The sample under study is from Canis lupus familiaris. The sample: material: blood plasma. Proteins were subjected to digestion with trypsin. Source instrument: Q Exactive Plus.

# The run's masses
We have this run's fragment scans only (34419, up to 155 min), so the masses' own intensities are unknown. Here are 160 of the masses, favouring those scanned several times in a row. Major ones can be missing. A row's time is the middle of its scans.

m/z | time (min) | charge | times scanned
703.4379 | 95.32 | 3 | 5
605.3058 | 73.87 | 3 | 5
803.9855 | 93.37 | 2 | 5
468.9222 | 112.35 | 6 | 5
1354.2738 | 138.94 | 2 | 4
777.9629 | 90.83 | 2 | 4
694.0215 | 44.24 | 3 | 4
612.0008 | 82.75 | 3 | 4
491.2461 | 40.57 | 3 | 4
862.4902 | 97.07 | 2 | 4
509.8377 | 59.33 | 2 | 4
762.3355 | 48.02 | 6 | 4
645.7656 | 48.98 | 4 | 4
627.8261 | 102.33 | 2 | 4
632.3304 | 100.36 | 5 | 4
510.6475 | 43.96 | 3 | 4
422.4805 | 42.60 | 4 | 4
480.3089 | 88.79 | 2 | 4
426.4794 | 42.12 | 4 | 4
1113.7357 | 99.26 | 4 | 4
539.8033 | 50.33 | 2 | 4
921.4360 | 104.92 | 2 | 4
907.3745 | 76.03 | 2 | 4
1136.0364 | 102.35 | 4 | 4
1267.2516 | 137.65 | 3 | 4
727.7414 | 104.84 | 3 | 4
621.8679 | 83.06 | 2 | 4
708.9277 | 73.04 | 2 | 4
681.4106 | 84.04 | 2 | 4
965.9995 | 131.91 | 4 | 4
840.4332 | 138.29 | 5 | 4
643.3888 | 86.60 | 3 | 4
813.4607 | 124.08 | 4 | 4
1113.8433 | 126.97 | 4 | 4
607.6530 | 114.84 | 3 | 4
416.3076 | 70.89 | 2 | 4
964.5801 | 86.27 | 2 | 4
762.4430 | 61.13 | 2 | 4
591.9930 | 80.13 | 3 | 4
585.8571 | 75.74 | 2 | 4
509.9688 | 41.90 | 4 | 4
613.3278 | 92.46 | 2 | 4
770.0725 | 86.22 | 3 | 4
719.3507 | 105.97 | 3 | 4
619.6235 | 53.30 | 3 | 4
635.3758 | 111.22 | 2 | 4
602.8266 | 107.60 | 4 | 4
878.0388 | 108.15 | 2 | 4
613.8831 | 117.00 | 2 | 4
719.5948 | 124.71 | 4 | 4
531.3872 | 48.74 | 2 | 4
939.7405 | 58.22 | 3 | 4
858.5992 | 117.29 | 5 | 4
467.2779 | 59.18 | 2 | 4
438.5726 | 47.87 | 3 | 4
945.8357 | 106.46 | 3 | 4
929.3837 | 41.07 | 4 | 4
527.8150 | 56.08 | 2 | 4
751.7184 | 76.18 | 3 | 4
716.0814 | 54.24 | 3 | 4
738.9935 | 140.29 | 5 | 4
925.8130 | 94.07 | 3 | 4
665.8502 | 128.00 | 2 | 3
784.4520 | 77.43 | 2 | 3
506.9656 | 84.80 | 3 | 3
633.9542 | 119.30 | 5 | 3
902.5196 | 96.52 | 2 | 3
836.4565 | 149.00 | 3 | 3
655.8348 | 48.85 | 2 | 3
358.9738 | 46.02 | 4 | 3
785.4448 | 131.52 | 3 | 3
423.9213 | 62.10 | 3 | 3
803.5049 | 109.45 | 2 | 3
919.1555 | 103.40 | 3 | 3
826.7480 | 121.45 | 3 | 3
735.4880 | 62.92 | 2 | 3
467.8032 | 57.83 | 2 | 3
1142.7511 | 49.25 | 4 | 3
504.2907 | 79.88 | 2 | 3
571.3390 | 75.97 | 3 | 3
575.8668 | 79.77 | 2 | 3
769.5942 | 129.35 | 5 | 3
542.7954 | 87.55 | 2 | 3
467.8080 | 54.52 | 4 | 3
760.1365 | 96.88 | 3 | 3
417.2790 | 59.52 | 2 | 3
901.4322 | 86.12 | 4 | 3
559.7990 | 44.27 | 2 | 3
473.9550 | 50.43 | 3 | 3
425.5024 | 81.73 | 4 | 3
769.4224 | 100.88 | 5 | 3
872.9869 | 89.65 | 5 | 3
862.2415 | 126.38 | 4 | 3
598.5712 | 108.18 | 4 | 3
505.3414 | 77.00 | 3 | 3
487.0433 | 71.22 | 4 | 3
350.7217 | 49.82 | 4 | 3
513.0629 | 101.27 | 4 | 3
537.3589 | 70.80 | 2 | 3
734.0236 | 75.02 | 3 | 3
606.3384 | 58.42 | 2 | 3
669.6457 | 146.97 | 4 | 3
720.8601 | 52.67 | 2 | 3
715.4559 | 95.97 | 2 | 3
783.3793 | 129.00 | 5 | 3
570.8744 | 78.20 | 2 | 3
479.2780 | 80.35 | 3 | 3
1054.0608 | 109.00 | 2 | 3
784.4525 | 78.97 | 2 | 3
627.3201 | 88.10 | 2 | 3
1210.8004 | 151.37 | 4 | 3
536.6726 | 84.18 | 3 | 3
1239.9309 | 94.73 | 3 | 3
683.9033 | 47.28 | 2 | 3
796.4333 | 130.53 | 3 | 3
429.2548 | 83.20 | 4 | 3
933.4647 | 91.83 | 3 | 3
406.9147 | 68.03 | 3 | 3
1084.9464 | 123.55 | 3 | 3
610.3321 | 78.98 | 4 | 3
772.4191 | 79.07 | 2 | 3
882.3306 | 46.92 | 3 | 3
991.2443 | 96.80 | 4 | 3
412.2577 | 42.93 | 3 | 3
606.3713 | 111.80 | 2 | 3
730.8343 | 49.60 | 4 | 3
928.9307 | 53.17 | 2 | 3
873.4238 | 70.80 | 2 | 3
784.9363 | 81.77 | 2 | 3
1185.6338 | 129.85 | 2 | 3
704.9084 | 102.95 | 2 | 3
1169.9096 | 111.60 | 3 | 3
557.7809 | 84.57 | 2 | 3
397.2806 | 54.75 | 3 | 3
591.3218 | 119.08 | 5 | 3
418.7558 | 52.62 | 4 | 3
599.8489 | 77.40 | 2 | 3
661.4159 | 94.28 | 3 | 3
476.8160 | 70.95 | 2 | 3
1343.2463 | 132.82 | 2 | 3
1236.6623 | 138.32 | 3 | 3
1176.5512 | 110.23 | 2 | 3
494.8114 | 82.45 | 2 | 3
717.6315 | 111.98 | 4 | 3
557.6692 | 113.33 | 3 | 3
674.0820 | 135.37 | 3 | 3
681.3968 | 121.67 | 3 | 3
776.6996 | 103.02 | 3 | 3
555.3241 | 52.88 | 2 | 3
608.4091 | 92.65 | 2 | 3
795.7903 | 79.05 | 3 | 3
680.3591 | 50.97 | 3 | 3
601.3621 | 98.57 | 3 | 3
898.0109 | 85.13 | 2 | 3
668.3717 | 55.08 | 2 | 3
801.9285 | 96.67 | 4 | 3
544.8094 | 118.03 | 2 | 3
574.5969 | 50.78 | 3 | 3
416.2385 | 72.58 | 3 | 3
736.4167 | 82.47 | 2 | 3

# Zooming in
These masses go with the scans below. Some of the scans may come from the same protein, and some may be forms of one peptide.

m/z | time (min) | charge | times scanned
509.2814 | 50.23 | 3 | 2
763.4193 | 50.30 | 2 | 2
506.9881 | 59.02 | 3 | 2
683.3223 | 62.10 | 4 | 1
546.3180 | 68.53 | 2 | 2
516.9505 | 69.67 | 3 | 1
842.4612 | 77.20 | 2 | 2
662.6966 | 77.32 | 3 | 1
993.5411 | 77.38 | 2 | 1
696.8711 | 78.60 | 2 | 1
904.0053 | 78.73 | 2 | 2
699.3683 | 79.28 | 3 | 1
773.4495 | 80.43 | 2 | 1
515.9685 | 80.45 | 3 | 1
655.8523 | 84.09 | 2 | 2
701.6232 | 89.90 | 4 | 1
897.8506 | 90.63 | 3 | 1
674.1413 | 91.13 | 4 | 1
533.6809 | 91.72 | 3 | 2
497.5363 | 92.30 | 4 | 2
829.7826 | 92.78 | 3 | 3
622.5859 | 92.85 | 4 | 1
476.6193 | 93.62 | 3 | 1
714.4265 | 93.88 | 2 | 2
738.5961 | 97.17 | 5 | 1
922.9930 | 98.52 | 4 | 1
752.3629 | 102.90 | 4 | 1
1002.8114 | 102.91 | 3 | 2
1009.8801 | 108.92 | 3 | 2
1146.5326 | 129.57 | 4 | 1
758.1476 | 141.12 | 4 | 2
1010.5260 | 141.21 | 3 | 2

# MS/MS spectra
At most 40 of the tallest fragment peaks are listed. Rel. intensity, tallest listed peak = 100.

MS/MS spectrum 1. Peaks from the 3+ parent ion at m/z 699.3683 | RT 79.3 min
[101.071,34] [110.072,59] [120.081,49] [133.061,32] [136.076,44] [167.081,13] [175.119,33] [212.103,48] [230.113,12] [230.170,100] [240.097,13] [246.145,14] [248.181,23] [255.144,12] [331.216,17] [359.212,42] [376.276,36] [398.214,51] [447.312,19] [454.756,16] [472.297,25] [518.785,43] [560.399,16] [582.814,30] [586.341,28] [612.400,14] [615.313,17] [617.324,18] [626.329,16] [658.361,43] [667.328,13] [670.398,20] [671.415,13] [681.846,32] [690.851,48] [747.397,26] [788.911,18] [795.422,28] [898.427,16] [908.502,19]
Annotated peaks: tag ion 230.17, imm(H) 110.07, b5²⁺ 398.21, b10²⁺ 690.85, internal TQ-H2O 212.10, b7²⁺ 518.79, b4 658.36, b1 359.21, imm(Q) 101.07, y1 133.06, b10-H2O²⁺ 681.85, b8²⁺ 582.81, b5 795.42, b11²⁺ 747.40, b6 908.50, b12-H2O²⁺ 788.91, b9-H2O²⁺ 617.32, a1 331.22, b9²⁺ 626.33, b6²⁺ 454.76, y2 246.15, internal TQ 230.11
ID: [TMT6plex]-EAVEHLQQSELTQQLN
Assignment confidence: 0.99
From: a variant or close relative of Apolipoprotein A-IV (APOA4, E2RE76)

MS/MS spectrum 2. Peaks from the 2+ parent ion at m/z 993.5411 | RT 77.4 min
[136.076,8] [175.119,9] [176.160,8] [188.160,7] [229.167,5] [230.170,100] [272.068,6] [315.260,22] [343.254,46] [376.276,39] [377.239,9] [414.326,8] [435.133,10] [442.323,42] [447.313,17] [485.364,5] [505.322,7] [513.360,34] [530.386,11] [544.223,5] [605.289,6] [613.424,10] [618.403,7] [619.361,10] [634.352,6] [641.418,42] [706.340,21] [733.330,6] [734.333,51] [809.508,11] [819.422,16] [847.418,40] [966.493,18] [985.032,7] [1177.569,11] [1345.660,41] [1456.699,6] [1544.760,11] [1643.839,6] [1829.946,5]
Annotated peaks: tag ion 230.17, b1 343.25, b2 442.32, b4 641.42, y13 1345.66, b3 513.36, a1 315.26, y11 1177.57, y15 1544.76, b6 809.51, a4 613.42, y1 175.12, a2 414.33, parent-NH3²⁺ 985.03, y6 634.35, y14-NH3 1456.70, internal PTSEE 544.22, a3 485.36
ID: [TMT6plex]-LVAQPAPTSEELTSASR
Assignment confidence: 0.90
From: Alpha-2-macroglobulin (A2M, A0A8I3Q5H9)

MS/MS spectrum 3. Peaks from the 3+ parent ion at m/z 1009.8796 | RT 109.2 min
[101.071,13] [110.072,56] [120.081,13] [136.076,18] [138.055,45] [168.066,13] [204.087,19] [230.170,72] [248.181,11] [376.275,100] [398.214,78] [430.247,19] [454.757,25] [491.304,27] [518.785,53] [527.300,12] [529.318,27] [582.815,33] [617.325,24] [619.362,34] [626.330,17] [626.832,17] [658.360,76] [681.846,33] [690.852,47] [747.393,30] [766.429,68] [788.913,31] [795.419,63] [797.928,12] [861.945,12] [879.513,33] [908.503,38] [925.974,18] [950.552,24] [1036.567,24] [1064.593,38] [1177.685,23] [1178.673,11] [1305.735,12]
Relative to scan 1, the neutral mass is about 931.53 Da heavier. Recurring here: that scan's b5²⁺, b6, b6²⁺, b7²⁺, b8²⁺, b9²⁺, b10²⁺ and b11²⁺. Shifted by that mass: that scan's y1 to 1064.59 (y7 here), y2 to 1177.69 (y8 here).
Annotated peaks: y1 376.28, b5²⁺ 398.21, b4 658.36, tag ion 230.17, y4 766.43, b5 795.42, imm(H) 110.07, b7²⁺ 518.79, b10²⁺ 690.85, b6 908.50, y7 1064.59, y3 619.36, b10-H2O²⁺ 681.85, b8²⁺ 582.82, y5 879.51, b12-H2O²⁺ 788.91, b11²⁺ 747.39, y2 491.30, b3 529.32, b6²⁺ 454.76, b7 1036.57, y6 950.55, b9-H2O²⁺ 617.33, y8 1177.69, b2 430.25, b14²⁺ 925.97, b9²⁺ isotope 626.83, b9²⁺ 626.33, imm(F) 120.08, imm(Q) 101.07, b13²⁺ 861.95, y9 1305.74
ID: [TMT6plex]-EAVEHLQQSELTQQLNALFQDK[TMT6plex]
Assignment confidence: 0.99
From: a variant or close relative of Apolipoprotein A-IV (APOA4, E2RE76)

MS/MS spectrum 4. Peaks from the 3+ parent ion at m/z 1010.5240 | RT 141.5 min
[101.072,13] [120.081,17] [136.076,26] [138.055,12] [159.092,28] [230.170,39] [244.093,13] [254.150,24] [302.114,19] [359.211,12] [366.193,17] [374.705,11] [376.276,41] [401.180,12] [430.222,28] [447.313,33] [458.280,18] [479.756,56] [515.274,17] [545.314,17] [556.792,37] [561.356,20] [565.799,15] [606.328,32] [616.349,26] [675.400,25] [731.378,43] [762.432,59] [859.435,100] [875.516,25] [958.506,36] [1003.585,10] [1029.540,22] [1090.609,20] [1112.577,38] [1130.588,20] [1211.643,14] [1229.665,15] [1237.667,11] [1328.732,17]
Annotated peaks: b6 859.44, y5 762.43, b5 731.38, y1 376.28, tag ion 230.17, b9-H2O 1112.58, b7 958.51, y2 447.31, imm(W) 159.09, b4 616.35, imm(Y) 136.08, y6 875.52, y4 675.40, b8 1029.54, y8 1090.61, b9 1130.59, y3 561.36, internal WD 302.11, b2 458.28, b11 1328.73, b3 545.31, imm(F) 120.08, b10 1229.67, b10-H2O 1211.64, internal DQ 244.09, imm(Q) 101.07, b1 359.21, internal VWD 401.18, y9 1237.67
ID: [TMT6plex]-EVSADQVATVVWDYFSQLSNNAK[TMT6plex]
Assignment confidence: 0.99
From: Apolipoprotein A-IV (APOA4, E2RE76)

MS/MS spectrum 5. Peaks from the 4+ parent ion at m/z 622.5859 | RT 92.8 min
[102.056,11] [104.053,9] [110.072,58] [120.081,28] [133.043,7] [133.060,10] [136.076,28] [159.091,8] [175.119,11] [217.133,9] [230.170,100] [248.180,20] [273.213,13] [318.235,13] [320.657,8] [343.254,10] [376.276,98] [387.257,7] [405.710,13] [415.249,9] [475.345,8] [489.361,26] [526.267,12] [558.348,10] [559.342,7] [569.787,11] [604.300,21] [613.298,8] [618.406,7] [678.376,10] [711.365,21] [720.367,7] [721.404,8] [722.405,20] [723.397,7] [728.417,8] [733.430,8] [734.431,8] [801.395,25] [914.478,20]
Annotated peaks: tag ion 230.17, y1 376.28, imm(H) 110.07, imm(F) 120.08, y2 489.36, b5 801.40, b11-H2O²⁺ 711.37, b9-H2O²⁺ 604.30, b6 914.48, b7²⁺ 526.27, imm(E) 102.06, b8²⁺ 569.79, b9²⁺ 613.30, y4 733.43, y3 618.41, b11²⁺ 720.37
ID: [TMT6plex]-QNVDDLHSSLTPFADELK[TMT6plex]
Assignment confidence: 0.99
From: Apolipoprotein A-IV (APOA4, E2RE76)

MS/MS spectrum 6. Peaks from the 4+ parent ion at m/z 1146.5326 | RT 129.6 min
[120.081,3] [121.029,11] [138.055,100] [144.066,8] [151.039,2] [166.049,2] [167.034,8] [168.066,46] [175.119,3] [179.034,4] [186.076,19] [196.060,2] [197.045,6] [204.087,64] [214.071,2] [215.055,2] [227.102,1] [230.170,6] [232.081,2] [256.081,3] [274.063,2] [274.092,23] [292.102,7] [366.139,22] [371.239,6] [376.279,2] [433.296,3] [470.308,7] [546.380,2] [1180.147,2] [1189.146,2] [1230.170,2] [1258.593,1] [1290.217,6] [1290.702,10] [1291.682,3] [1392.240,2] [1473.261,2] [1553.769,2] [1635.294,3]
Annotated peaks: oxonium HexNAc fragment 138.06, oxonium HexNAc 204.09, oxonium HexNAc-2H2O 168.07, oxonium NeuAc-H2O 274.09, oxonium HexHexNAc 366.14, oxonium HexNAc-H2O 186.08, y11 1290.70, oxonium HexNAc fragment 144.07, oxonium NeuAc 292.10, y4 470.31, tag ion 230.17, Y1²⁺ 1290.22, y3 371.24, y1 175.12, imm(F) 120.08, Y4²⁺ 1553.77
ID: [TMT6plex]-VTN[Glycan:HexNAc4Hex5NeuAc2]QTLSLSFMVLQDVPVR as its M+2 isotope
Assignment confidence: 0.90
From: Alpha-2-macroglobulin (A2M, A0A8I3Q5H9)

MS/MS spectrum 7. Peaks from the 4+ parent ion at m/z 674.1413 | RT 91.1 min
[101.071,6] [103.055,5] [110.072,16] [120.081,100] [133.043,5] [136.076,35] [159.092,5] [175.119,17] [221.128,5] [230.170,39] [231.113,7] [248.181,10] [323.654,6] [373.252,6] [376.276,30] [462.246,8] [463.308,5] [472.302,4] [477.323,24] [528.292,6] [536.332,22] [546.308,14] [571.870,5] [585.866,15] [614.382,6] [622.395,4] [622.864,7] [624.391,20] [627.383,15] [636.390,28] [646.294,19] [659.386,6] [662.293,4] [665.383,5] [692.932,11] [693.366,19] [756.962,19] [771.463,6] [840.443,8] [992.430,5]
Annotated peaks: imm(F) 120.08, tag ion 230.17, imm(Y) 136.08, y1 376.28, b8²⁺ 636.39, y2 477.32, b6²⁺ 536.33, y3 624.39, b10²⁺ 756.96, b7²⁺ 585.87, b8-H2O²⁺ 627.38, b9²⁺ 692.93, b3²⁺ 373.25, imm(Q) 101.07, y4 771.46, b5²⁺ 472.30
ID: [TMT6plex]-TGK[TMT6plex]PTQVTIQYSGTFFTK[TMT6plex] as its M+2 isotope
Assignment confidence: 0.99
From: Alpha-2-macroglobulin (A2M, A0A8I3Q5H9)

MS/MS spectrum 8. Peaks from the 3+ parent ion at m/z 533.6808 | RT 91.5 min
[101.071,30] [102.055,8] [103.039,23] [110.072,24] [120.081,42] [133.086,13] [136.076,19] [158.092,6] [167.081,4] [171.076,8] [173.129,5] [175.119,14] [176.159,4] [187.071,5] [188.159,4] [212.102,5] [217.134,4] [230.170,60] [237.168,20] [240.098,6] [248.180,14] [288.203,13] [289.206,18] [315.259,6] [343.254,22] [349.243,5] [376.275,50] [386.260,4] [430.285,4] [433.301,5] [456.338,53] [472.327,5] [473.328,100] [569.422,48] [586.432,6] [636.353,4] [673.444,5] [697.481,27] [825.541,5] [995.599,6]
Annotated peaks: y2 473.33, tag ion 230.17, b2 456.34, y1 376.28, b3 569.42, imm(Q) 101.07, b4 697.48, b1 343.25, y2²⁺ 237.17, a1 315.26, b5 825.54, y4 673.44
ID: [TMT6plex]-LLLQQTSLPK[TMT6plex]
Assignment confidence: 0.99
From: Alpha-2-macroglobulin (A2M, A0A8I3Q5H9)

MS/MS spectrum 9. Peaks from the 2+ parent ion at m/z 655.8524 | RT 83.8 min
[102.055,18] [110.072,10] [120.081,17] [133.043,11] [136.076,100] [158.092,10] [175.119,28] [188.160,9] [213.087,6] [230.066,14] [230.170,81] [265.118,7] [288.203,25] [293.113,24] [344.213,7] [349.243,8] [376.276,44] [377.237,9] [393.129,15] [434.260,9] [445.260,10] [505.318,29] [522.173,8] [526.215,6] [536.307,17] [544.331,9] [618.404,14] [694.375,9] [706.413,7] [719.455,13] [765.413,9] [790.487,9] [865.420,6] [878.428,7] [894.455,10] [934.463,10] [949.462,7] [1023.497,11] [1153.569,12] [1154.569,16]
Annotated peaks: imm(Y) 136.08, tag ion 230.17, y1 175.12, y2 288.20, imm(E) 102.06, imm(F) 120.08, b7 1023.50, y1-NH3 158.09, y8 934.46, b6 894.46, b1 377.24, b4 694.38, b5 765.41, b2 434.26, a1 349.24
ID: [TMT6plex]-FGPYAEELR
Assignment confidence: 0.99
From: a variant or close relative of Apolipoprotein A-IV (APOA4, E2RE76)
Apparently also in the isolation window: [TMT6plex]-SQVSSC[Carbamidomethyl]ALQPPDSEPVGIC[Carbamidomethyl]K[TMT6plex] (4+), giving y1 376.28, b2 445.26, y2 536.31, b3 544.33, y4 706.41, b6 878.43, b7 949.46

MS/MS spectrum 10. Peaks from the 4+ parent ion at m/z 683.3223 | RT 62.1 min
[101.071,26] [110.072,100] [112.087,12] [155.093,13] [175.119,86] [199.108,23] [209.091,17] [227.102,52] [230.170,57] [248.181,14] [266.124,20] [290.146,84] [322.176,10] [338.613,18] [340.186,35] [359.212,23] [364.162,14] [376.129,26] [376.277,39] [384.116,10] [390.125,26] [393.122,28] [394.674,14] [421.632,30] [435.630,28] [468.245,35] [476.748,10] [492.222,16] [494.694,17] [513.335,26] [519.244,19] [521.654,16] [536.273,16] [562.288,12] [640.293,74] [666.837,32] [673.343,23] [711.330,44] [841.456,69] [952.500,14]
Annotated peaks: no assignments
ID: none found

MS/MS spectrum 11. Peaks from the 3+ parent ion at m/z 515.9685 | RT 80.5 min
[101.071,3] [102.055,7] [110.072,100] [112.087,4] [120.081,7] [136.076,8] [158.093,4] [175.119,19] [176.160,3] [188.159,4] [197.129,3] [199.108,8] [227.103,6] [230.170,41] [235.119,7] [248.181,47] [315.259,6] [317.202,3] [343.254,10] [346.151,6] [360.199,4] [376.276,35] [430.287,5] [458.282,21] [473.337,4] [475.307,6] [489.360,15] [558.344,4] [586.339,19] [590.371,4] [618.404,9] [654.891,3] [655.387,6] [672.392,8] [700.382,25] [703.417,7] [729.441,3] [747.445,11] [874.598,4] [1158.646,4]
Annotated peaks: tag ion 230.17, y1 376.28, b4 700.38, b2 458.28, b3 586.34, y2 489.36, y4 747.45, b1 343.25, y3 618.40, a4 672.39, imm(E) 102.06, a1 315.26, a2 430.29, a3 558.34, y4-H2O 729.44, imm(Q) 101.07
ID: [TMT6plex]-IDQNVEELK[TMT6plex]
Assignment confidence: 0.99
From: Apolipoprotein A-IV (APOA4, E2RE76)

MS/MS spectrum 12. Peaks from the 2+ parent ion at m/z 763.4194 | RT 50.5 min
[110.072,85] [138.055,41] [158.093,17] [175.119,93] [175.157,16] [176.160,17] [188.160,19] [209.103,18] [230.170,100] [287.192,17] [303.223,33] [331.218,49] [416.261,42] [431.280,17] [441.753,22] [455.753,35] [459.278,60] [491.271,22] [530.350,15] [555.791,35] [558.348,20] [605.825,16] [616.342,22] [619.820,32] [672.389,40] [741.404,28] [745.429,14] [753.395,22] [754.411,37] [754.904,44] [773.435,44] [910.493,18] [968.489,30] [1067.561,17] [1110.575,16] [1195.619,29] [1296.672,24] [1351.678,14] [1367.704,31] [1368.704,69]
Annotated peaks: tag ion 230.17, y1 175.12, imm(H) 110.07, b2 459.28, b1 331.22, b5 773.44, parent-NH3²⁺ 754.90, y3 416.26, b4 672.39, parent-H2O²⁺ 754.41, b6²⁺ 455.75, b8²⁺ 555.79, a1 303.22, b9²⁺ 619.82, y8 968.49, y10 1195.62, b7²⁺ 491.27, y6 753.40, y5 616.34, b3 558.35, internal HA 209.10, b6 910.49, y9 1067.56, a2 431.28, y1-NH3 158.09, b8 1110.58, a3 530.35
ID: [TMT6plex]-TQVNTHAEQLR
Assignment confidence: 0.99
From: Apolipoprotein A-IV (APOA4, E2RE76)

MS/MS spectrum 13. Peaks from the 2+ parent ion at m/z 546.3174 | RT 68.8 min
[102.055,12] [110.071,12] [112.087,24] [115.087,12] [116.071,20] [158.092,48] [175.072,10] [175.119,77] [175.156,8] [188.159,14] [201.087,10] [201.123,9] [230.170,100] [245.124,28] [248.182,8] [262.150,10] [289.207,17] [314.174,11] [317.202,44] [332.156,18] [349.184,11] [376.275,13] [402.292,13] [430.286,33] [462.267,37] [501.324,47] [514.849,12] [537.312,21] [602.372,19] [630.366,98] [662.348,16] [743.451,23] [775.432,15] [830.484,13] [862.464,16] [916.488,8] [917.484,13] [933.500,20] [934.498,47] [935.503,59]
Annotated peaks: tag ion 230.17, b4 630.37, y1 175.12, y1-NH3 158.09, b3 501.32, b1 317.20, y4 462.27, b2 430.29, y2-NH3 245.12, imm(R-NH3) 112.09, b5 743.45, parent-H2O²⁺ 537.31, a4 602.37, y3-NH3 332.16, a1 289.21, y6 662.35, y7 775.43, b6 830.48, a2 402.29, imm(E) 102.06, y3 349.18, internal AE 201.09, y2 262.15, internal SS 175.07, internal LS 201.12
ID: [TMT6plex]-SLAELSSR
Assignment confidence: 0.99
From: Apolipoprotein A-IV (APOA4, E2RE76)

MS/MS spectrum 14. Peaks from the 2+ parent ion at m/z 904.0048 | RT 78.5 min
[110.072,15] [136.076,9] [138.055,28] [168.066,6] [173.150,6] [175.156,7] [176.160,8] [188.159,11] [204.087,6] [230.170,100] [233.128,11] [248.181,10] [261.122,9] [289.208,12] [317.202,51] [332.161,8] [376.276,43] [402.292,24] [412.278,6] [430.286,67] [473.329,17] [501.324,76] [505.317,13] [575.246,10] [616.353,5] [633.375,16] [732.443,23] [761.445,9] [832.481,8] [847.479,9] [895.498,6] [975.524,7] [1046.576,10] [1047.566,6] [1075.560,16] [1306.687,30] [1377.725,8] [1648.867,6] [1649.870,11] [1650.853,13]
Annotated peaks: tag ion 230.17, b3 501.32, b2 430.29, b1 317.20, y1 376.28, y9 1306.69, a2 402.29, y4 732.44, a3 473.33, y3 633.38, b8 1075.56, y2 505.32, a1 289.21, internal PY-CO 233.13, y7 1046.58, internal PYAQD 575.25, y5 847.48, imm(Y) 136.08, internal PY 261.12, b5 761.45, internal APY 332.16, y10 1377.73, b6 832.48, y6 975.52, b2-H2O 412.28, parent-NH3²⁺ 895.50, a8 1047.57, y3-NH3 616.35
ID: [TMT6plex]-SLAPYAQDVQEK[TMT6plex]
Assignment confidence: 0.99
From: Apolipoprotein A-IV (APOA4, E2RE76)

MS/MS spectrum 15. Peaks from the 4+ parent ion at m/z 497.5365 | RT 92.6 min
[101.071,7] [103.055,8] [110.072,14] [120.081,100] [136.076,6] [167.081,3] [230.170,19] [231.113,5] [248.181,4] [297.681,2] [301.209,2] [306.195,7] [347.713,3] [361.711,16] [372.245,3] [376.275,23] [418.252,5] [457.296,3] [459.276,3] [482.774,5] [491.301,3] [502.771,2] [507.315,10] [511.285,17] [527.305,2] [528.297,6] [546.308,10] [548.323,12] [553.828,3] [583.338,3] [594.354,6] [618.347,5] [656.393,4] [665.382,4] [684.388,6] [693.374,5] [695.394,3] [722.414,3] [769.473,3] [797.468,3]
Annotated peaks: imm(F) 120.08, y1 376.28, tag ion 230.17, b7²⁺ 511.29, b4²⁺ 361.71, imm(H) 110.07, y2 507.32, imm(Q) 101.07, b3 594.35, b5²⁺ 418.25, b6²⁺ 482.77, y3-NH3 618.35, b2 457.30, b4 722.41, b7-NH3²⁺ 502.77, b3²⁺ 297.68
ID: [TMT6plex]-LNHQLEGLAFQMK[TMT6plex]
Assignment confidence: 0.99
From: Apolipoprotein A-IV (APOA4, E2RE76)

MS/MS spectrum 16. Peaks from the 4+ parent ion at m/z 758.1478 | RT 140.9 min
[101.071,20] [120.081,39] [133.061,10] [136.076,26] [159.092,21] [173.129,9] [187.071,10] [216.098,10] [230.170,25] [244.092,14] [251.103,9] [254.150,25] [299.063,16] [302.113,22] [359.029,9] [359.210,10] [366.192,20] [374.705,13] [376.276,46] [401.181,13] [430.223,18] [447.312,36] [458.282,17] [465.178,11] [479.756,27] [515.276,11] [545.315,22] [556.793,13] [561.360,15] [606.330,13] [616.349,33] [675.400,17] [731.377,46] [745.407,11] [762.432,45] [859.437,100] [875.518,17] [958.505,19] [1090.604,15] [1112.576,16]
The same neutral mass as scan 4, in a different charge state. Shared peaks include scan 4's b7, y1, y2, y3, y4, y5, y6 and y8.
Annotated peaks: b6 859.44, b5 731.38, y1 376.28, y5 762.43, imm(F) 120.08, y2 447.31, b4 616.35, imm(Y) 136.08, tag ion 230.17, internal WD 302.11, b3 545.32, imm(W) 159.09, imm(Q) 101.07, b7 958.51, y4 675.40, b2 458.28, y6 875.52, b9-H2O 1112.58, y8 1090.60, y3 561.36, internal DQ 244.09, internal VWD 401.18, y5-NH3 745.41, internal WDY 465.18, internal SQ 216.10, internal AD 187.07, b1 359.21
ID: [TMT6plex]-EVSADQVATVVWDYFSQLSNNAK[TMT6plex]
Assignment confidence: 0.99
From: Apolipoprotein A-IV (APOA4, E2RE76)

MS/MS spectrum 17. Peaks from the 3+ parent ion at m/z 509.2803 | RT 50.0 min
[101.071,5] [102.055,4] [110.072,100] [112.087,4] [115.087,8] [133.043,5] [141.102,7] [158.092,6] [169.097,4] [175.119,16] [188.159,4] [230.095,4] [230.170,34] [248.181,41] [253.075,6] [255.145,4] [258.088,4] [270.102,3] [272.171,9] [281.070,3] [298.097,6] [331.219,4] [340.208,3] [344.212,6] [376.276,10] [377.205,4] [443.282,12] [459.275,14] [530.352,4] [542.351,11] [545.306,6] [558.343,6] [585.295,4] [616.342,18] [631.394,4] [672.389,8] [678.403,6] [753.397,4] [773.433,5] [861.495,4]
Same neutral mass as scan 12, at another charge. Shared peaks include scan 12's b1, b2, b3, b4, b5, y1, y5 and y6.
Annotated peaks: imm(H) 110.07, tag ion 230.17, y5 616.34, y1 175.12, b2 459.28, b4 672.39, y1-NH3 158.09, y4 545.31, b3 558.34, imm(Q) 101.07, b5 773.43, a3 530.35, y6²⁺ 377.21, b1 331.22, y6 753.40, imm(R-NH3) 112.09, imm(E) 102.06
ID: [TMT6plex]-TQVNTHAEQLR
Assignment confidence: 0.99
From: Apolipoprotein A-IV (APOA4, E2RE76)

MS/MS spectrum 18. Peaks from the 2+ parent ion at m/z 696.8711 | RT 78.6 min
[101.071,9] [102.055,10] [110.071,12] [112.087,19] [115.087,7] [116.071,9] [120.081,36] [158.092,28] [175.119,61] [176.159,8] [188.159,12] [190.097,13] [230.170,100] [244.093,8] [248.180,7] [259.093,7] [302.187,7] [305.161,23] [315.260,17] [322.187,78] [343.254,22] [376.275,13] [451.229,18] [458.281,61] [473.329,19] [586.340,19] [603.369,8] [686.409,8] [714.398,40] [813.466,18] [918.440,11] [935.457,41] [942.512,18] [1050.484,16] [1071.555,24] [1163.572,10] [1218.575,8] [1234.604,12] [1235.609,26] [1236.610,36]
Annotated peaks: tag ion 230.17, y2 322.19, y1 175.12, b2 458.28, y7 935.46, b4 714.40, imm(F) 120.08, y1-NH3 158.09, b7 1071.56, y2-NH3 305.16, b1 343.25, b3 586.34, imm(R-NH3) 112.09, b6 942.51, y3 451.23, b5 813.47, a1 315.26, y8 1050.48, y7-NH3 918.44, imm(E) 102.06, imm(Q) 101.07, internal DQ 244.09, internal EE 259.09
ID: [TMT6plex]-LDQQVEEFR
Assignment confidence: 0.99
From: Apolipoprotein A-IV (APOA4, E2RE76)

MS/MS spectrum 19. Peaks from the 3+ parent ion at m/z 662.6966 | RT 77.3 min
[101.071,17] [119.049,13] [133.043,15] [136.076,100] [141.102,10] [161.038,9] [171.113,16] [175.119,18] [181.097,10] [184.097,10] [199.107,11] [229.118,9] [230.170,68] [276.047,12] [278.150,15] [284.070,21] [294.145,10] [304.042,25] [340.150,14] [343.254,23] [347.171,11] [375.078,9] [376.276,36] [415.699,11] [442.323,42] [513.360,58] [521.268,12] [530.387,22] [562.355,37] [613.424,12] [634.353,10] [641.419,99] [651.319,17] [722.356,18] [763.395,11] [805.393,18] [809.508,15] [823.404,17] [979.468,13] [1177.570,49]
The same neutral mass as scan 2, at another charge and at about the same time. Recurring here: scan 2's b1, b2, b3, b4, b6, y1, y6 and y11.
Annotated peaks: b4 641.42, tag ion 230.17, b3 513.36, y11 1177.57, b2 442.32, b1 343.25, y1 175.12, imm(Q) 101.07, b6 809.51, y9 979.47, a4 613.42, y5 521.27, y7 763.40, y6 634.35
ID: [TMT6plex]-LVAQPAPTSEELTSASR
Assignment confidence: 0.99
From: Alpha-2-macroglobulin (A2M, A0A8I3Q5H9)

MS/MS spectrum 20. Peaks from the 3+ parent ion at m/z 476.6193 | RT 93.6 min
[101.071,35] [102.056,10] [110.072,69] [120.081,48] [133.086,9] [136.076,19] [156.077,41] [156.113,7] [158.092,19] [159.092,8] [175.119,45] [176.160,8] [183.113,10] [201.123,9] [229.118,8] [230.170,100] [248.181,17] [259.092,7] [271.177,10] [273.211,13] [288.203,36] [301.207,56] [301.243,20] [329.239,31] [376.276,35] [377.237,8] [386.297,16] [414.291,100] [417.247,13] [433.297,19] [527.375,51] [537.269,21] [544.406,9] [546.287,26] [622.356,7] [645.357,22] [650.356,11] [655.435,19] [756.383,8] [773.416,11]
Annotated peaks: tag ion 230.17, b2 414.29, b1 301.21, b3 527.38, y1 175.12, y2 288.20, imm(Q) 101.07, y4 546.29, y5 645.36, b4 655.44, y1-NH3 158.09, a2 386.30, y3 417.25, a1 273.21, y6 773.42, y2-NH3 271.18, imm(E) 102.06, internal VE-CO 201.12, y6-NH3 756.38, internal VE 229.12, internal EE 259.09
ID: [TMT6plex]-ALLQQVEELR
Assignment confidence: 0.99
From: Apolipoprotein A-IV (APOA4, E2RE76)

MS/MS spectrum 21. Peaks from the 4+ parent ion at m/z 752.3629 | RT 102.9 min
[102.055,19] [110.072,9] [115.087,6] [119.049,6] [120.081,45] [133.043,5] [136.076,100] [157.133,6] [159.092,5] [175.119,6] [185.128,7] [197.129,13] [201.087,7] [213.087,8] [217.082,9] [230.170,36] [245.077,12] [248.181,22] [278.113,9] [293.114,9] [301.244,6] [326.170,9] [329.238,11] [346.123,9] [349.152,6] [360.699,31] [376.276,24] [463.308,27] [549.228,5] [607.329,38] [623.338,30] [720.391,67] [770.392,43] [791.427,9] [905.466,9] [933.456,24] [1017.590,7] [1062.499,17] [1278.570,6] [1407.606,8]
Annotated peaks: imm(Y) 136.08, y4 720.39, imm(F) 120.08, b4 770.39, b3 607.33, tag ion 230.17, y4²⁺ 360.70, y3 623.34, y2 463.31, b5 933.46, y1 376.28, imm(E) 102.06, b6 1062.50, internal DE 245.08, b1 329.24, internal YN 278.11, internal TD 217.08, internal ETD 346.12, internal YE 293.11, y5 791.43, y6 905.47, b9 1407.61, internal AE 201.09, internal AI 185.13, internal YNA 349.15, internal AI-CO 157.13, a1 301.24, b8 1278.57, imm(C(cam)) 133.04
ID: [TMT6plex]-VYDYYETDEFAIAEYNAPC[Carbamidomethyl]SK[TMT6plex]
Assignment confidence: 0.99
From: Alpha-2-macroglobulin (A2M, A0A8I3Q5H9)

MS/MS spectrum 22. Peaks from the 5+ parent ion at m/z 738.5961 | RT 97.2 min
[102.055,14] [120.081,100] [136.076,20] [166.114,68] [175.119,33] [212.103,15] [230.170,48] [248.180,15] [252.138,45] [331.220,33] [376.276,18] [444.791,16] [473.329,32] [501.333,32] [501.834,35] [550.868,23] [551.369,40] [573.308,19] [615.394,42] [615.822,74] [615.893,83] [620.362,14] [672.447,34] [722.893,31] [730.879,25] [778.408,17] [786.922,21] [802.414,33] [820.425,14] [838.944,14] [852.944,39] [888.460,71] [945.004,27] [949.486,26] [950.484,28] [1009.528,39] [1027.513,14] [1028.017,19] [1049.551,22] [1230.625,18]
Annotated peaks: imm(F) 120.08, y8²⁺ 615.82, b13²⁺ 888.46, tag ion 230.17, b12²⁺ 852.94, b15²⁺ 1009.53, y2 473.33, y10²⁺ 722.89, b14²⁺ 945.00, b10²⁺ 730.88, y11²⁺ 786.92, imm(Y) 136.08, y1 376.28, y11-NH3²⁺ 778.41, imm(E) 102.06, b3 620.36
ID: [TMT6plex]-YNILPEREESPFALEVQTLPQTC[Carbamidomethyl]DRPK[TMT6plex]
Assignment confidence: 0.90
From: Alpha-2-macroglobulin (A2M, A0A8I3Q5H9)

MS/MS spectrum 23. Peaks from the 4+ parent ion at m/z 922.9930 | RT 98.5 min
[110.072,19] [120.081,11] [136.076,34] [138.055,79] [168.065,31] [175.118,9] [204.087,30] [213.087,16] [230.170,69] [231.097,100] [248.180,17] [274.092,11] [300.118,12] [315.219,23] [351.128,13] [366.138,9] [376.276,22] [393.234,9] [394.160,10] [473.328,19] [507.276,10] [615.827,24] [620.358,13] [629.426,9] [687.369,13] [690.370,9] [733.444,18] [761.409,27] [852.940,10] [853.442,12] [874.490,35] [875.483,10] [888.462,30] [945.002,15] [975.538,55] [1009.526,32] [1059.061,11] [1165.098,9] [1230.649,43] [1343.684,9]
The same neutral mass as scan 22, at another charge. Recurring here: that scan's b3, b12²⁺, b13²⁺, b14²⁺, b15²⁺, y1, y2 and y8²⁺.
Annotated peaks: tag ion 230.17, y8 1230.65, imm(Y) 136.08, b15²⁺ 1009.53, b13²⁺ 888.46, y8²⁺ 615.83, y3²⁺ 315.22, y1 376.28, y2 473.33, b4 733.44, b14²⁺ 945.00, b9²⁺ 687.37, b3 620.36, b12²⁺ isotope 853.44, b16²⁺ 1059.06, imm(F) 120.08, b12²⁺ 852.94, b2 507.28, b1 393.23, b18-NH3²⁺ 1165.10, y3 629.43
ID: [TMT6plex]-YNILPEREESPFALEVQTLPQTC[Carbamidomethyl]DRPK[TMT6plex]
Assignment confidence: 0.99
From: Alpha-2-macroglobulin (A2M, A0A8I3Q5H9)

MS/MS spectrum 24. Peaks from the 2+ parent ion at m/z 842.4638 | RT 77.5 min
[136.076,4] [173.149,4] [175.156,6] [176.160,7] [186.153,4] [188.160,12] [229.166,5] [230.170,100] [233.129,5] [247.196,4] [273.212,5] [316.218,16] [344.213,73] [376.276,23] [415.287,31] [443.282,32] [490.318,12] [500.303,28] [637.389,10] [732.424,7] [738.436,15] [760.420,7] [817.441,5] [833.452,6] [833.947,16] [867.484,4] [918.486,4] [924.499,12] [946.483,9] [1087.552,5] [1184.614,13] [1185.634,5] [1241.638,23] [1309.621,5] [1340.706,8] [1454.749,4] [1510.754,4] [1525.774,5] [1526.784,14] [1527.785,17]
Annotated peaks: tag ion 230.17, b1 344.21, b2 443.28, a2 415.29, b3 500.30, y1 376.28, y9 1241.64, a1 316.22, parent-NH3²⁺ 833.95, y4 738.44, y8 1184.61, y2 490.32, y6 924.50, y3 637.39, b7 946.48, y10 1340.71, b5 760.42, a5 732.42, parent-H2O²⁺ 833.45, b6 817.44, y7 1087.55, y5 867.48, imm(Y) 136.08, a7 918.49
ID: [TMT6plex]-NVGPYGETFNK[TMT6plex]
Assignment confidence: 0.99
From: Apolipoprotein A-IV (APOA4, E2RE76)

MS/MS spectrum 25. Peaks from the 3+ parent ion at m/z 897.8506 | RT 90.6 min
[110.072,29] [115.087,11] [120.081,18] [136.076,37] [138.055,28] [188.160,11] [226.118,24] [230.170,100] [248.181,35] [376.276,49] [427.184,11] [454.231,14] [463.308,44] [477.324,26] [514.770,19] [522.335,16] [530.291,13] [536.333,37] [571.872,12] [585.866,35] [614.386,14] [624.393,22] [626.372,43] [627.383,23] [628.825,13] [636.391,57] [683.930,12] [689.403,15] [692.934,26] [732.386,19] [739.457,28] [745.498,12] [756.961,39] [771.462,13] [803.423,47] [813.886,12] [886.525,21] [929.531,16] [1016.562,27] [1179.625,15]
Annotated peaks: tag ion 230.17, b8²⁺ 636.39, y1 376.28, b10²⁺ 756.96, imm(Y) 136.08, b6²⁺ 536.33, b7²⁺ 585.87, y7 1016.56, b9²⁺ 692.93, y2 477.32, b8-H2O²⁺ 627.38, y3 624.39, imm(F) 120.08, y6 929.53, y8 1179.63, y4 771.46, b9-H2O²⁺ 683.93, b3 745.50
ID: [TMT6plex]-TGK[TMT6plex]PTQVTIQYSGTFFTK[TMT6plex]
Assignment confidence: 0.99
From: Alpha-2-macroglobulin (A2M, A0A8I3Q5H9)

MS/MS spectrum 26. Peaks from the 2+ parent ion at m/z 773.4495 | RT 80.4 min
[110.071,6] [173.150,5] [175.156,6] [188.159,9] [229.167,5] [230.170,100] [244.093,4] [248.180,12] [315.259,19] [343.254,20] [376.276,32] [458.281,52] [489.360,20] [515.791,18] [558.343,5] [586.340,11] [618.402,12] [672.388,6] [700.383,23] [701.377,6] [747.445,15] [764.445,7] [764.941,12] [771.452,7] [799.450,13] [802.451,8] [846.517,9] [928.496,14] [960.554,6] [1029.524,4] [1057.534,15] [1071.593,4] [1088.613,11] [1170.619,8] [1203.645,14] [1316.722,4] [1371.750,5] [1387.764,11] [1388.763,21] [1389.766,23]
The same neutral mass as scan 11, at another charge and at about the same time. Shared peaks include scan 11's b1, b2, b3, b4, y1, y2, y3 and y4.
Annotated peaks: tag ion 230.17, b2 458.28, y1 376.28, b4 700.38, b1 343.25, y2 489.36, a1 315.26, b7 1057.53, y4 747.45, b6 928.50, y8 1203.65, b5 799.45, y3 618.40, parent-NH3²⁺ 764.94, b3 586.34, y7 1088.61, y5 846.52, b8 1170.62, parent-H2O²⁺ 764.45, a5 771.45, a4 672.39, y6 960.55, a3 558.34, internal DQ 244.09, y7-NH3 1071.59
ID: [TMT6plex]-IDQNVEELK[TMT6plex]
Assignment confidence: 0.99
From: Apolipoprotein A-IV (APOA4, E2RE76)

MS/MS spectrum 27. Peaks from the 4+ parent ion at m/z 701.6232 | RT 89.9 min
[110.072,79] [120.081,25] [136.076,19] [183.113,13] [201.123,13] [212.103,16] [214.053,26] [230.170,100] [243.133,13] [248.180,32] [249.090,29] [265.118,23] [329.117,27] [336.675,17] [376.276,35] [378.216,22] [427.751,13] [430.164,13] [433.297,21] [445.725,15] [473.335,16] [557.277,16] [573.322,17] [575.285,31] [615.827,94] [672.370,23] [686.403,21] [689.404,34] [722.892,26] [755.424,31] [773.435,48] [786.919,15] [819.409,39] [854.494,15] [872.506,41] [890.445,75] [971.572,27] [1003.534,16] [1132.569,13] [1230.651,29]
Against scan 23, this peptide measures about 885.48 Da lighter. The peaks in common include scan 23's y1, y2, y8 and y8²⁺.
Annotated peaks: tag ion 230.17, y8²⁺ 615.83, b6 890.45, b5 819.41, y1 376.28, b3 575.29, y8 1230.65, y10²⁺ 722.89, imm(F) 120.08, y9²⁺ 672.37, b3-H2O 557.28, b7 1003.53, y2 473.34, y11²⁺ 786.92, b8 1132.57
ID: [TMT6plex]-EESPFALEVQTLPQTC[Carbamidomethyl]DRPK[TMT6plex]
Assignment confidence: 0.99
From: Alpha-2-macroglobulin (A2M, A0A8I3Q5H9)

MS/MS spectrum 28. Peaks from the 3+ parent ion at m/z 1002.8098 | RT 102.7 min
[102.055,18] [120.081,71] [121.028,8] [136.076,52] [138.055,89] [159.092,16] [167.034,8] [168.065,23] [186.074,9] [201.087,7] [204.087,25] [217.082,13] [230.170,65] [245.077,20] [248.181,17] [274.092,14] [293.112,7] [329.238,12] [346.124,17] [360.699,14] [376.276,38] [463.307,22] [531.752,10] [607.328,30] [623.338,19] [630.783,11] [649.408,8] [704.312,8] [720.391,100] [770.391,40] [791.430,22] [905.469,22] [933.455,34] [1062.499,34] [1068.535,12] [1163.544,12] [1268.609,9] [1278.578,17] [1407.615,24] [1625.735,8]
Same neutral mass as scan 21, at another charge and at about the same time. The peaks in common include scan 21's b9, y1, y2, y3, y4, y4²⁺, y5 and y6.
Annotated peaks: y4 720.39, imm(F) 120.08, tag ion 230.17, imm(Y) 136.08, b4 770.39, y1 376.28, b6 1062.50, b5 933.46, b3 607.33, b9 1407.62, y6 905.47, y2 463.31, y5 791.43, internal DE 245.08, y3 623.34, imm(E) 102.06, internal ETD 346.12, b8 1278.58, y4²⁺ 360.70, internal TD 217.08, y7 1068.54, b1 329.24, b7 1163.54, y9 1268.61, internal AE 201.09, internal YE 293.11
ID: [TMT6plex]-VYDYYETDEFAIAEYNAPC[Carbamidomethyl]SK[TMT6plex]
Assignment confidence: 0.99
From: Alpha-2-macroglobulin (A2M, A0A8I3Q5H9)

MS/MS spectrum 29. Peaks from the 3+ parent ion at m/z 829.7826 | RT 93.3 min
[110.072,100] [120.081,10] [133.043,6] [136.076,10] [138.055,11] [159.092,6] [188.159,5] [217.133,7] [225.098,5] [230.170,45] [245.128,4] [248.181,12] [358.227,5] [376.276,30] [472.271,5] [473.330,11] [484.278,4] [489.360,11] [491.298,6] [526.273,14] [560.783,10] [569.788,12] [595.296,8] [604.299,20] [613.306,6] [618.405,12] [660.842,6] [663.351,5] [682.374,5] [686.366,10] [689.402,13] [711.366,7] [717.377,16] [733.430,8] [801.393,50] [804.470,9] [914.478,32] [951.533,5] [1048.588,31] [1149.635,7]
Same neutral mass as scan 5, at another charge and at about the same time. The peaks in common include scan 5's b6, b7²⁺, b8²⁺, b9²⁺, y1, y2, y3 and y4.
Annotated peaks: imm(H) 110.07, b5 801.39, tag ion 230.17, b6 914.48, y7 1048.59, y1 376.28, b9-H2O²⁺ 604.30, b7²⁺ 526.27, y3 618.41, b8²⁺ 569.79, y2 489.36, imm(F) 120.08, b4 686.37, b8-H2O²⁺ 560.78, y5 804.47, y4 733.43, internal PF-CO 217.13, b11-H2O²⁺ 711.37, y8 1149.64, b10-H2O²⁺ 660.84, b9²⁺ 613.31, b2 472.27, internal HS 225.10, y6 951.53, b1 358.23, internal PF 245.13
ID: [TMT6plex]-QNVDDLHSSLTPFADELK[TMT6plex]
Assignment confidence: 0.90
From: Apolipoprotein A-IV (APOA4, E2RE76)

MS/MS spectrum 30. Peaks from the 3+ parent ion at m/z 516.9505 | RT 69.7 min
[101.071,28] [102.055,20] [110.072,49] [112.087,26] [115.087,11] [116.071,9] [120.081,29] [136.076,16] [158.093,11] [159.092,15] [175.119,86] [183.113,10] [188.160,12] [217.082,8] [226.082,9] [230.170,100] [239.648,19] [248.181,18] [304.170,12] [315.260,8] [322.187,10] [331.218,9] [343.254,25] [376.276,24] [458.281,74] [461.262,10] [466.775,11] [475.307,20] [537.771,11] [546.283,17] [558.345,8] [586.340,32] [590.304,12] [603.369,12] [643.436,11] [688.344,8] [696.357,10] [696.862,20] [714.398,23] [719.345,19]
Relative to scan 18, this peptide measures about 156.10 Da heavier. Shared peaks include that scan's b1, b2, b3, b4 and y1.
Annotated peaks: tag ion 230.17, y1 175.12, b2 458.28, b3 586.34, imm(F) 120.08, imm(Q) 101.07, imm(R-NH3) 112.09, b1 343.25, b4 714.40, imm(E) 102.06, y3²⁺ 239.65, y5-NH3 719.35, y8²⁺ 546.28, y4-NH3 590.30, y4²⁺ 304.17, y1-NH3 158.09, y8-NH3²⁺ 537.77, y3-NH3 461.26, y2 331.22, a3 558.35, a1 315.26
ID: [TMT6plex]-LDQQVEEFRR
Assignment confidence: 0.99
From: Apolipoprotein A-IV (APOA4, E2RE76)

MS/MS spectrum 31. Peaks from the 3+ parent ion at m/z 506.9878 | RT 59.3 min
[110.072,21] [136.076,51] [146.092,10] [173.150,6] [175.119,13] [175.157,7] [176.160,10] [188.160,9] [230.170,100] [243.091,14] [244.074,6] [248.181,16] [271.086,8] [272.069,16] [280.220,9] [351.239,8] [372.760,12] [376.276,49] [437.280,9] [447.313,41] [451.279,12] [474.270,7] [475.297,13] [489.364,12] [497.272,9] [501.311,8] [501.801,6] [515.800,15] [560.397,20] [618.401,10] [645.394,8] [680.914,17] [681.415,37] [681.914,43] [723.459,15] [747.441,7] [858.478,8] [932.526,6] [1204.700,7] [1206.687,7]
Annotated peaks: tag ion 230.17, y1 376.28, b5²⁺ 515.80, b4²⁺ 451.28, y2 489.36, y3 618.40, parent-NH3³⁺ 501.31, b2²⁺ 351.24, y4 747.44, y6 932.53
ID: [TMT6plex]-K[TMT6plex]NAEELK[TMT6plex]
Assignment confidence: 0.99
From: Apolipoprotein A-IV (APOA4, E2RE76)

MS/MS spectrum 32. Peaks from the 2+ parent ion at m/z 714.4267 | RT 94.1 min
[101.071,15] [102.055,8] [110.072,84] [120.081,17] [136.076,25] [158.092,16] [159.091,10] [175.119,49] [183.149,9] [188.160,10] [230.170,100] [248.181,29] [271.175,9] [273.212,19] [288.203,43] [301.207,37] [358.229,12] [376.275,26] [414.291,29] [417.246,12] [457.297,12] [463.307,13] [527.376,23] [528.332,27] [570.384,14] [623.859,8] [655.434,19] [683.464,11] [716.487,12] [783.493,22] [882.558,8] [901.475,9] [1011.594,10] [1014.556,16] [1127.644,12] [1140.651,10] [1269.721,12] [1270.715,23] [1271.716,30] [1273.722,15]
The same neutral mass as scan 20, in a different charge state. Recurring here: that scan's b1, b2, b3, b4, y1, y2 and y3.
Annotated peaks: tag ion 230.17, y1 175.12, y2 288.20, b1 301.21, b2 414.29, b3 527.38, b5 783.49, b4 655.43, a1 273.21, y8 1014.56, y1-NH3 158.09, imm(Q) 101.07, y9 1127.64, y3 417.25, b8 1140.65, y7 901.48, y2-NH3 271.18, b6 882.56, imm(E) 102.06
ID: [TMT6plex]-ALLQQVEELR
Assignment confidence: 0.99
From: Apolipoprotein A-IV (APOA4, E2RE76)

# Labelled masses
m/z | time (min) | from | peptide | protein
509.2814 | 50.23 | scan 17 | [TMT6plex]-TQVNTHAEQLR | APOA4
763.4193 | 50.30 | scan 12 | [TMT6plex]-TQVNTHAEQLR | APOA4
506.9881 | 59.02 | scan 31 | [TMT6plex]-K[TMT6plex]NAEELK[TMT6plex] | APOA4
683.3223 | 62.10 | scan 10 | not assigned | -
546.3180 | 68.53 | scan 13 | [TMT6plex]-SLAELSSR | APOA4
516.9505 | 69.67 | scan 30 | [TMT6plex]-LDQQVEEFRR | APOA4
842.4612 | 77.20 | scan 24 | [TMT6plex]-NVGPYGETFNK[TMT6plex] | APOA4
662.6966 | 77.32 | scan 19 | [TMT6plex]-LVAQPAPTSEELTSASR | A2M
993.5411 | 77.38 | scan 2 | [TMT6plex]-LVAQPAPTSEELTSASR | A2M
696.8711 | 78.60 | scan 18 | [TMT6plex]-LDQQVEEFR | APOA4
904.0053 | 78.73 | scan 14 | [TMT6plex]-SLAPYAQDVQEK[TMT6plex] | APOA4
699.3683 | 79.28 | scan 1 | [TMT6plex]-EAVEHLQQSELTQQLN | a variant or close relative of APOA4
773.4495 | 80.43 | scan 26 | [TMT6plex]-IDQNVEELK[TMT6plex] | APOA4
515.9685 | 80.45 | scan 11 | [TMT6plex]-IDQNVEELK[TMT6plex] | APOA4
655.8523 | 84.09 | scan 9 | [TMT6plex]-FGPYAEELR | a variant or close relative of APOA4
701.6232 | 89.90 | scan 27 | [TMT6plex]-EESPFALEVQTLPQTC[Carbamidomethyl]DRPK[TMT6plex] | A2M
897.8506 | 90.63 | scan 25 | [TMT6plex]-TGK[TMT6plex]PTQVTIQYSGTFFTK[TMT6plex] | A2M
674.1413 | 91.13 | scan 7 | [TMT6plex]-TGK[TMT6plex]PTQVTIQYSGTFFTK[TMT6plex] as its M+2 isotope | A2M
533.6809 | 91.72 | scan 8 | [TMT6plex]-LLLQQTSLPK[TMT6plex] | A2M
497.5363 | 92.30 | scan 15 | [TMT6plex]-LNHQLEGLAFQMK[TMT6plex] | APOA4
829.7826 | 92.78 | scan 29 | [TMT6plex]-QNVDDLHSSLTPFADELK[TMT6plex] | APOA4
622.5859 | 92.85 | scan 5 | [TMT6plex]-QNVDDLHSSLTPFADELK[TMT6plex] | APOA4
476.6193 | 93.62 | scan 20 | [TMT6plex]-ALLQQVEELR | APOA4
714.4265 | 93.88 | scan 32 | [TMT6plex]-ALLQQVEELR | APOA4
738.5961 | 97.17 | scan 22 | [TMT6plex]-YNILPEREESPFALEVQTLPQTC[Carbamidomethyl]DRPK[TMT6plex] | A2M
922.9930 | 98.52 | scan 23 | [TMT6plex]-YNILPEREESPFALEVQTLPQTC[Carbamidomethyl]DRPK[TMT6plex] | A2M
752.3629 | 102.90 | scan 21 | [TMT6plex]-VYDYYETDEFAIAEYNAPC[Carbamidomethyl]SK[TMT6plex] | A2M
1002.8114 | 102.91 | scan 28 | [TMT6plex]-VYDYYETDEFAIAEYNAPC[Carbamidomethyl]SK[TMT6plex] | A2M
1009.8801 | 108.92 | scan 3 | [TMT6plex]-EAVEHLQQSELTQQLNALFQDK[TMT6plex] | a variant or close relative of APOA4
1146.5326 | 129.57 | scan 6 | [TMT6plex]-VTN[Glycan:HexNAc4Hex5NeuAc2]QTLSLSFMVLQDVPVR as its M+2 isotope | A2M
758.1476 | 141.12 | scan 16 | [TMT6plex]-EVSADQVATVVWDYFSQLSNNAK[TMT6plex] | APOA4
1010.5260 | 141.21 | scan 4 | [TMT6plex]-EVSADQVATVVWDYFSQLSNNAK[TMT6plex] | APOA4

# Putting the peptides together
- Scans 1, 3, 4, 5, 9, 11, 12, 13, 14, 15, 16, 17, 18, 20, 24, 26, 29, 30, 31 and 32: 15 peptides of Apolipoprotein A-IV (APOA4, E2RE76) or of its close relatives.
- Scans 2, 6, 7, 8, 19, 21, 22, 23, 25, 27 and 28: 7 peptides of Alpha-2-macroglobulin (A2M, A0A8I3Q5H9). These scans cover residues 1218-1234, 1273-1290, 1299-1308, 1331-1357, 1423-1441 and 1450-1470 of its 1475 residues.